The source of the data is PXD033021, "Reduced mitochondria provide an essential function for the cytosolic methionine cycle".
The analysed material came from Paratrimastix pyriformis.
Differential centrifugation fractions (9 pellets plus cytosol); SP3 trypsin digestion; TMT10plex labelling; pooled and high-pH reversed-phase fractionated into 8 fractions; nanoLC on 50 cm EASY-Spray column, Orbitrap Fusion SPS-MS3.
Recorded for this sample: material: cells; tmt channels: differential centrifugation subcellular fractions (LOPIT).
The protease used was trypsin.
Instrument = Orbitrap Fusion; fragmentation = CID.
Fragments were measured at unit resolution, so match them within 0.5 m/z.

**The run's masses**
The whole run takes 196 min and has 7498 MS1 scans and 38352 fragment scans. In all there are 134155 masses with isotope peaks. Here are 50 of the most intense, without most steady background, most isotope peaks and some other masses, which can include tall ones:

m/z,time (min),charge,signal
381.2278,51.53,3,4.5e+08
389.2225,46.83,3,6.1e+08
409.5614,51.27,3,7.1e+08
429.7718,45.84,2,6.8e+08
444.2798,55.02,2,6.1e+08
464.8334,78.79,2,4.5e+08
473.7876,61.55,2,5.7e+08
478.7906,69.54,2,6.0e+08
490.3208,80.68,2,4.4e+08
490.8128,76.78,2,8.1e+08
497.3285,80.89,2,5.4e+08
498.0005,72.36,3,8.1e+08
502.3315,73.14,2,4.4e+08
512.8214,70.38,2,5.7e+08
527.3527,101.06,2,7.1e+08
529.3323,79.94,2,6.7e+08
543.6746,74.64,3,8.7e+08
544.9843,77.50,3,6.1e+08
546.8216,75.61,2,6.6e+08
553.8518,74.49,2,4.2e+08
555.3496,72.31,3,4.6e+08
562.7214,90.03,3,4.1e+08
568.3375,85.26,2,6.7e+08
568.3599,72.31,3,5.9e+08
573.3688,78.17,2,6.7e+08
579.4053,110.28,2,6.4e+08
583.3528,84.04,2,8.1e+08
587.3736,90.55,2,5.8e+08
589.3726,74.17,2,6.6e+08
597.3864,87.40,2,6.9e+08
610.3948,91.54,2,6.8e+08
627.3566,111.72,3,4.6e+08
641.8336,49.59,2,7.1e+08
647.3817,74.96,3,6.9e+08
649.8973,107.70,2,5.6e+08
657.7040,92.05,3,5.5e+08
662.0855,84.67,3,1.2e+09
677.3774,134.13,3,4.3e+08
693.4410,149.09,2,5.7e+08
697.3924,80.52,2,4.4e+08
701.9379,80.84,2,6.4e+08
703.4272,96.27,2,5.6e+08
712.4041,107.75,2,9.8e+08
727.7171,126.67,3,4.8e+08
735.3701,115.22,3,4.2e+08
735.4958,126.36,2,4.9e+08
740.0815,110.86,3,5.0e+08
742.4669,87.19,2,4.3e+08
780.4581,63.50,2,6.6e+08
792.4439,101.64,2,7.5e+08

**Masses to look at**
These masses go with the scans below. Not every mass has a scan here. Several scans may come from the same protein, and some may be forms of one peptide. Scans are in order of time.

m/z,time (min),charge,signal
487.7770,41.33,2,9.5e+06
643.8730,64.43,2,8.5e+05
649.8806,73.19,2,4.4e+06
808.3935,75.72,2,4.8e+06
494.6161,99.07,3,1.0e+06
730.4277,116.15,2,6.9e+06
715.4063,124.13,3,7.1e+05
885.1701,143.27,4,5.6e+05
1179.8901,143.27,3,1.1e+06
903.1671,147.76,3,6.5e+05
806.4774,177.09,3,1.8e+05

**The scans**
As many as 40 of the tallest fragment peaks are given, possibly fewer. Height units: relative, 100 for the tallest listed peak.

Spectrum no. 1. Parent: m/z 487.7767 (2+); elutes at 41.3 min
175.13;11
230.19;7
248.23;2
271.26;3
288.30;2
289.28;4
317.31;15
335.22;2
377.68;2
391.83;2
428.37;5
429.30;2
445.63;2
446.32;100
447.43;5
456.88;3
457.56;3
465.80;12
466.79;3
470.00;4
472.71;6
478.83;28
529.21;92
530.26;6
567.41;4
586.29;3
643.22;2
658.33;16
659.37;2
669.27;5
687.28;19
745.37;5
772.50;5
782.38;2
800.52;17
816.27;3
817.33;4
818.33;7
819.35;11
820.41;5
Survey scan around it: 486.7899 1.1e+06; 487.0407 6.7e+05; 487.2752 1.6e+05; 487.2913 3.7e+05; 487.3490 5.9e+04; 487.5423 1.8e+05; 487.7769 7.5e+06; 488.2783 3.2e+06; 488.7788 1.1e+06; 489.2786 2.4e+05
Candidate: [TMT6plex]-TDTGPVR
Posterior probability: 50%
Could also be: other, probability 50%
Marked peaks:
m/z 175.13: y(1)
m/z 446.32: b(2)
m/z 800.52: b(6)
m/z 586.29: b(4)-H2O
m/z 772.50: a(6)
m/z 529.21: y(5) or b(3)-H2O
m/z 478.83: precursor-H2O++
m/z 447.43: b(2) isotope

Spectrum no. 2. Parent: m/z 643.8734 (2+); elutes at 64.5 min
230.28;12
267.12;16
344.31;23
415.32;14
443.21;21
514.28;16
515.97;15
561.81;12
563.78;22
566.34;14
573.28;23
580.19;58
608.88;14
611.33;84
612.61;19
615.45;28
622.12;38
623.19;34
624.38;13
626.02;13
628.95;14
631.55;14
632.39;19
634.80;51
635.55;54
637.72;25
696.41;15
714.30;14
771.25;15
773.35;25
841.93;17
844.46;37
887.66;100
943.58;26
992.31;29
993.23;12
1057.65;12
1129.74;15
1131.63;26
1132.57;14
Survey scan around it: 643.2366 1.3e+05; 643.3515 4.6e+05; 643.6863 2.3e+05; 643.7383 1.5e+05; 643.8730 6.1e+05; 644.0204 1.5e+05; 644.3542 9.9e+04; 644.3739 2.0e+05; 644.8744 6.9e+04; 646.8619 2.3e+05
Candidate: [TMT6plex]-NVATVGGNLGR
Posterior probability: 99%
Marked peaks:
m/z 573.28: y(6)
m/z 773.35: y(8)
m/z 844.46: y(9)
m/z 943.58: y(10)
m/z 344.31: b(1)
m/z 443.21: b(2)
m/z 514.28: b(3)
m/z 615.45: b(4)
m/z 714.30: b(5)
m/z 771.25: b(6)
m/z 696.41: b(5)-H2O
m/z 415.32: a(2)
m/z 634.80: precursor-H2O++

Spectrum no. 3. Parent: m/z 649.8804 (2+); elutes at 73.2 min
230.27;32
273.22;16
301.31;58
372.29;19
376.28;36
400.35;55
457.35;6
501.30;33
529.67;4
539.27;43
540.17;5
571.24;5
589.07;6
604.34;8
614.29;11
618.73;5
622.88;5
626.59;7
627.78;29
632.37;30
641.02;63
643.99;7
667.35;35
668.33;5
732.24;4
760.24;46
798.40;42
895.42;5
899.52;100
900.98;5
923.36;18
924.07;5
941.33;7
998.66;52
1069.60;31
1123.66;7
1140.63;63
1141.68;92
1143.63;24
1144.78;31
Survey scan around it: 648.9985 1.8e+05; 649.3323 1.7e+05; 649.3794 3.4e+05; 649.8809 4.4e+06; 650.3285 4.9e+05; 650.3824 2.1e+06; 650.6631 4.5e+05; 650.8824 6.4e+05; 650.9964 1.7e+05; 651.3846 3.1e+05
Candidate: [TMT6plex]-AVTMQYK[TMT6plex]
Posterior probability: 99%
Marked peaks:
m/z 376.28: y(1)
m/z 539.27: y(2)
m/z 667.35: y(3)
m/z 798.40: y(4)
m/z 899.52: y(5)
m/z 998.66: y(6)
m/z 301.31: b(1)
m/z 400.35: b(2)
m/z 501.30: b(3)
m/z 632.37: b(4)
m/z 760.24: b(5)
m/z 923.36: b(6)
m/z 614.29: b(4)-H2O
m/z 273.22: a(1)
m/z 372.29: a(2)
m/z 604.34: a(4)
m/z 895.42: a(6)
m/z 641.02: precursor-H2O++
m/z 540.17: y(2) isotope
m/z 668.33: y(3) isotope

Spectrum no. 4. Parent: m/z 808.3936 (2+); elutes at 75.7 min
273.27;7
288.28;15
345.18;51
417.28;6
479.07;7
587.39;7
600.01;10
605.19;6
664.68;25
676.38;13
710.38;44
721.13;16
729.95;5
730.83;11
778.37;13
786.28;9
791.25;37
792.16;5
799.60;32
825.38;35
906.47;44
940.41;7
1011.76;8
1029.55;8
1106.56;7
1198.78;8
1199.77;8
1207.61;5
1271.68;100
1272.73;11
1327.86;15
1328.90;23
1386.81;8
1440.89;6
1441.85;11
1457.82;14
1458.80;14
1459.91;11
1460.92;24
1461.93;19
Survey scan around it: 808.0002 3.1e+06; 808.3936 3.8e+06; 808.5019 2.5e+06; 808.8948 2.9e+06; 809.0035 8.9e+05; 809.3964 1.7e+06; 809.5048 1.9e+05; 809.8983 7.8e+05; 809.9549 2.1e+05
Candidate: [TMT6plex]-DPYADDTVTYAR
Posterior probability: 99%
Marked peaks:
m/z 710.38: y(6)
m/z 825.38: y(7)
m/z 940.41: y(8)
m/z 1011.76: y(9)
m/z 1271.68: y(11)
m/z 345.18: b(1)
m/z 605.19: b(3)
m/z 676.38: b(4)
m/z 791.25: b(5)
m/z 906.47: b(6)
m/z 1106.56: b(8)
m/z 1207.61: b(9)
m/z 1441.85: b(11)
m/z 587.39: b(3)-H2O
m/z 799.60: precursor-H2O++
m/z 792.16: b(5) isotope
m/z 1272.73: y(11) isotope

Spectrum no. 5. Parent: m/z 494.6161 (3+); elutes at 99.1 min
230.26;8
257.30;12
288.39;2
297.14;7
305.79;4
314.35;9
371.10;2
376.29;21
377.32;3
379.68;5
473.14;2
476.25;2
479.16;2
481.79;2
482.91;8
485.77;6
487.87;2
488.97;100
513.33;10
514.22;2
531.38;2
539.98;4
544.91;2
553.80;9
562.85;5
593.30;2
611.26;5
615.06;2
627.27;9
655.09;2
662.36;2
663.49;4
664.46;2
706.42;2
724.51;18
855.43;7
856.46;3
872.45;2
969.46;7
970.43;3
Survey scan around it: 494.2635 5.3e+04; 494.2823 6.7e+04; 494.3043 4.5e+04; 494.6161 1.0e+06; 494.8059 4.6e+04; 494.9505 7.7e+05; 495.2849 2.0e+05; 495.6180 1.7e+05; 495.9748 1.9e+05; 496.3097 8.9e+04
Candidate: [TMT6plex]-FFSLMNHK[TMT6plex]
Posterior probability: 99%
Marked peaks:
m/z 376.29: y(1)
m/z 513.33: y(2)
m/z 257.30: y(2)++
m/z 627.27: y(3)
m/z 379.68: y(4)++
m/z 611.26: b(3)
m/z 724.51: b(4)
m/z 855.43: b(5)
m/z 969.46: b(6)
m/z 476.25: b(6)-H2O++
m/z 314.35: y(3)++ or y(6)-H2O+++
m/z 553.80: b(7)++ or y(7)++
m/z 488.97: precursor-H2O+++
m/z 514.22: y(2) isotope
m/z 856.46: b(5) isotope
m/z 970.43: b(6) isotope

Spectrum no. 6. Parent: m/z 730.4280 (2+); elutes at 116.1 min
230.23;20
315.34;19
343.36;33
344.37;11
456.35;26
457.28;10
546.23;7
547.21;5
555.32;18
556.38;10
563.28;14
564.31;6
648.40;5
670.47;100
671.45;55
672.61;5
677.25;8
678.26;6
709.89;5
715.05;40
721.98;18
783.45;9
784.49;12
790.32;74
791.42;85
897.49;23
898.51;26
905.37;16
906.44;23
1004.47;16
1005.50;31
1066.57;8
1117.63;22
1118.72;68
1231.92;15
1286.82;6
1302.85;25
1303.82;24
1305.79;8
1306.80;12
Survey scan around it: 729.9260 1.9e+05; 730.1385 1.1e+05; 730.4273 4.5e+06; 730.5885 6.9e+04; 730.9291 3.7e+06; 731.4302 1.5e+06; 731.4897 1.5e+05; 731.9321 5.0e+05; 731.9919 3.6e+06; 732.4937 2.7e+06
Candidate: [TMT6plex]-ILVDINPAGYR
Posterior probability: 99%
Marked peaks:
m/z 563.28: y(5)
m/z 677.25: y(6)
m/z 790.32: y(7)
m/z 905.37: y(8)
m/z 1004.47: y(9)
m/z 1117.63: y(10)
m/z 343.36: b(1)
m/z 456.35: b(2)
m/z 555.32: b(3)
m/z 670.47: b(4)
m/z 783.45: b(5)
m/z 897.49: b(6)
m/z 546.23: y(5)-NH3
m/z 315.34: a(1)
m/z 457.28: b(2) isotope
m/z 564.31: y(5) isotope
m/z 671.45: b(4) isotope

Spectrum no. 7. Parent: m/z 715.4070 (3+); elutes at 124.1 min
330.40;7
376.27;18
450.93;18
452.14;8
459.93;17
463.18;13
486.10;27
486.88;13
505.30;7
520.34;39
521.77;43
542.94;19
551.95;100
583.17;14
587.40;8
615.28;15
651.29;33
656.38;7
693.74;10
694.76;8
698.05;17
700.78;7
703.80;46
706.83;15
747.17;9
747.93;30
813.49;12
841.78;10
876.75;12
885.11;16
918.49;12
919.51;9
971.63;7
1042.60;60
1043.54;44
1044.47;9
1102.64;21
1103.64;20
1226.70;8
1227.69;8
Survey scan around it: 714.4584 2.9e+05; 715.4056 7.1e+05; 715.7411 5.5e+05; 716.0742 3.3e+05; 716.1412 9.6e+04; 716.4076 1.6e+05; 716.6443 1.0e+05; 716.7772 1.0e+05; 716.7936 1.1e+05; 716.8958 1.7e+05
Candidate: [TMT6plex]-VTLLDEAAPSPAVMGSK[TMT6plex]
Posterior probability: 99%
Marked peaks:
m/z 376.27: y(1)
m/z 463.18: y(2)
m/z 520.34: y(3)
m/z 651.29: y(4)
m/z 918.49: y(7)
m/z 459.93: y(7)++
m/z 1102.64: y(9)
m/z 551.95: y(9)++
m/z 587.40: y(10)++
m/z 656.38: b(4)
m/z 971.63: b(7)
m/z 1042.60: b(8)
m/z 521.77: b(8)++
m/z 1226.70: b(10)
m/z 698.05: b(12)++
m/z 841.78: b(15)++
m/z 885.11: b(16)++
m/z 542.94: y(9)-H2O++
m/z 450.93: b(6)++ or y(7)-H2O++
m/z 1043.54: b(8) isotope

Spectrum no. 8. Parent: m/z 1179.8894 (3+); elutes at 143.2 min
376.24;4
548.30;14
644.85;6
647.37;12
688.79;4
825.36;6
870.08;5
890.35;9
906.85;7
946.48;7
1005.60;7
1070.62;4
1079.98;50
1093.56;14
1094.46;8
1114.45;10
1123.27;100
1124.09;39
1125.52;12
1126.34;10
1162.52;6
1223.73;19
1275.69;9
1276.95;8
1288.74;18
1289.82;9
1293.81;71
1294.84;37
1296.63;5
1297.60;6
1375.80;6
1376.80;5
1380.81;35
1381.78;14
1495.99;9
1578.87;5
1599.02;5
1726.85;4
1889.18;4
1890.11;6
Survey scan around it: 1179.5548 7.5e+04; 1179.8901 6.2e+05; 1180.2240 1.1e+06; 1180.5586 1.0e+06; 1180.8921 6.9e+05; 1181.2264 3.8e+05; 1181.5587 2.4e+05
Candidate: [TMT6plex]-ISGDSEQFSISPTFYC[Carbamidomethyl]NSPDADGWVGDK[TMT6plex]
Posterior probability: 99%
Marked peaks:
m/z 376.24: y(1)
m/z 548.30: y(3)
m/z 647.37: y(4)
m/z 890.35: y(6)
m/z 1005.60: y(7)
m/z 1288.74: y(10)
m/z 644.85: y(10)++
m/z 1375.80: y(11)
m/z 825.36: y(13)++
m/z 906.85: y(14)++
m/z 1079.98: y(17)++
m/z 1123.27: y(18)++
m/z 1296.63: y(21)++
m/z 946.48: b(7)
m/z 1093.56: b(8)
m/z 1293.81: b(10)
m/z 1380.81: b(11)
m/z 1578.87: b(13)
m/z 1889.18: b(15)
m/z 1125.52: b(18)++
m/z 1495.99: b(25)++
m/z 1070.62: y(17)-H2O++
m/z 1162.52: b(9)-H2O
m/z 1275.69: b(10)-H2O
m/z 1114.45: y(18)-H2O++ or y(18)-NH3++
m/z 1094.46: b(8) isotope
m/z 1289.82: y(10) isotope
m/z 1294.84: b(10) isotope
m/z 1376.80: y(11) isotope
m/z 1381.78: b(11) isotope
m/z 1890.11: b(15) isotope

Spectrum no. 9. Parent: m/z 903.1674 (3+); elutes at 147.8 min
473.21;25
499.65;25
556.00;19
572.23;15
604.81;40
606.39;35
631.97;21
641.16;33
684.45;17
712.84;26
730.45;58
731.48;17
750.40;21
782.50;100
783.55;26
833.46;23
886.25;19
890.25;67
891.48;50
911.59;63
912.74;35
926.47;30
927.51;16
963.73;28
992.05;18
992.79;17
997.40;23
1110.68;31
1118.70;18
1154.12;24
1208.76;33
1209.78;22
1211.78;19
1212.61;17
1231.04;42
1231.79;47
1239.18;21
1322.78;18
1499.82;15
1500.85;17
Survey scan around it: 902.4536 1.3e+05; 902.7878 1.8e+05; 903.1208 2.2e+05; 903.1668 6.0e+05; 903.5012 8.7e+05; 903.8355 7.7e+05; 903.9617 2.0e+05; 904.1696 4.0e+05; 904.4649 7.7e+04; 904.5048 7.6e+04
Candidate: [TMT6plex]-EGSGGLPVALTSSGGPSLEPIVAGLGR
Posterior probability: 90%
Marked peaks:
m/z 473.21: y(5)
m/z 572.23: y(6)
m/z 782.50: y(8)
m/z 911.59: y(9)
m/z 1208.76: y(12)
m/z 604.81: y(12)++
m/z 1322.78: y(14)
m/z 730.45: b(6)
m/z 926.47: b(8)
m/z 1110.68: b(10)
m/z 556.00: b(10)++
m/z 1211.78: b(11)
m/z 606.39: b(11)++
m/z 1499.82: b(15)
m/z 750.40: b(15)++
m/z 963.73: b(19)++
m/z 1154.12: b(23)++
m/z 1239.18: b(25)++
m/z 684.45: b(13)-H2O++
m/z 833.46: b(17)-H2O++
m/z 890.25: b(18)-H2O++
m/z 731.48: b(6) isotope
m/z 783.55: y(8) isotope
m/z 912.74: y(9) isotope
m/z 927.51: b(8) isotope
m/z 1209.78: y(12) isotope
m/z 1212.61: b(11) isotope
m/z 1500.85: b(15) isotope

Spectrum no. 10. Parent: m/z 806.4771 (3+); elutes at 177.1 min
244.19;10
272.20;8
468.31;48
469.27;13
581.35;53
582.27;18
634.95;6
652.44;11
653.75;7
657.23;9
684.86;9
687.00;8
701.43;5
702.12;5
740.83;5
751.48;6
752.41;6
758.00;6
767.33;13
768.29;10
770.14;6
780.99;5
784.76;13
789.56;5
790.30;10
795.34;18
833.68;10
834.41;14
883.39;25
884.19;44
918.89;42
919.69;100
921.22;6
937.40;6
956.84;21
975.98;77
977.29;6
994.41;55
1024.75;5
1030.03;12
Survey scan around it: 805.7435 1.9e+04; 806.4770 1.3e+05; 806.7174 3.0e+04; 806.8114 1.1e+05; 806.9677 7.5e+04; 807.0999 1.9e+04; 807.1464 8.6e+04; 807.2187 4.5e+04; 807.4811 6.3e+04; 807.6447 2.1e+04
Candidate: [TMT6plex]-AINPAAPFSGIVAEVVALPVPR
Posterior probability: 90%
Marked peaks:
m/z 272.20: y(2)
m/z 468.31: y(4)
m/z 581.35: y(5)
m/z 652.44: y(6)
m/z 751.48: y(7)
m/z 767.33: b(6)
m/z 634.95: b(11)++
m/z 684.86: b(12)++
m/z 784.76: b(14)++
m/z 834.41: b(15)++
m/z 883.39: b(16)++
m/z 918.89: b(17)++
m/z 975.98: b(18)++
m/z 469.27: y(4) isotope
m/z 582.27: y(5) isotope

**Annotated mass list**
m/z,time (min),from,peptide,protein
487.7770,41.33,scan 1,[TMT6plex]-TDTGPVR (uncertain),"Uncharacterized protein (A0ABQ8UEX9), if the peptide is right"
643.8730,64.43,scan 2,[TMT6plex]-NVATVGGNLGR,Xanthine dehydrogenase (A0ABQ8UD14)
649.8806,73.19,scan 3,[TMT6plex]-AVTMQYK[TMT6plex],Uncharacterized protein (A0ABQ8UEX9)
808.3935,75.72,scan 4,[TMT6plex]-DPYADDTVTYAR,Uncharacterized protein (A0ABQ8UEX9)
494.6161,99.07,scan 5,[TMT6plex]-FFSLMNHK[TMT6plex],Xaa-Pro dipeptidase (A0ABQ8V168)
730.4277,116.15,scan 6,[TMT6plex]-ILVDINPAGYR,Uncharacterized protein (A0ABQ8UEX9)
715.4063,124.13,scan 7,[TMT6plex]-VTLLDEAAPSPAVMGSK[TMT6plex],Xanthine dehydrogenase (A0ABQ8UD14)
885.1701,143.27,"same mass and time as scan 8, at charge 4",[TMT6plex]-ISGDSEQFSISPTFYC[Carbamidomethyl]NSPDADGWVGDK[TMT6plex],Uncharacterized protein (A0ABQ8UEX9)
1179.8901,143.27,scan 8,[TMT6plex]-ISGDSEQFSISPTFYC[Carbamidomethyl]NSPDADGWVGDK[TMT6plex],Uncharacterized protein (A0ABQ8UEX9)
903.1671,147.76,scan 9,[TMT6plex]-EGSGGLPVALTSSGGPSLEPIVAGLGR,Xanthine dehydrogenase (A0ABQ8UD14)
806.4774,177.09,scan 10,[TMT6plex]-AINPAAPFSGIVAEVVALPVPR,Uncharacterized protein (A0ABQ8UEX9)

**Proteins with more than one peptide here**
- Scans 2, 7 and 9: 3 peptides of Xanthine dehydrogenase (PAPYR_7482, A0ABQ8UD14). These scans cover residues 264-290, 452-462 and 1628-1644 of its 1751 residues.
- Scans 3, 4, 6, 8 and 10: 5 peptides of Uncharacterized protein (PAPYR_8391, A0ABQ8UEX9). These scans cover residues 101-128, 525-536, 653-685 and 907-913 of its 1061 residues. Scan 1 may belong here too.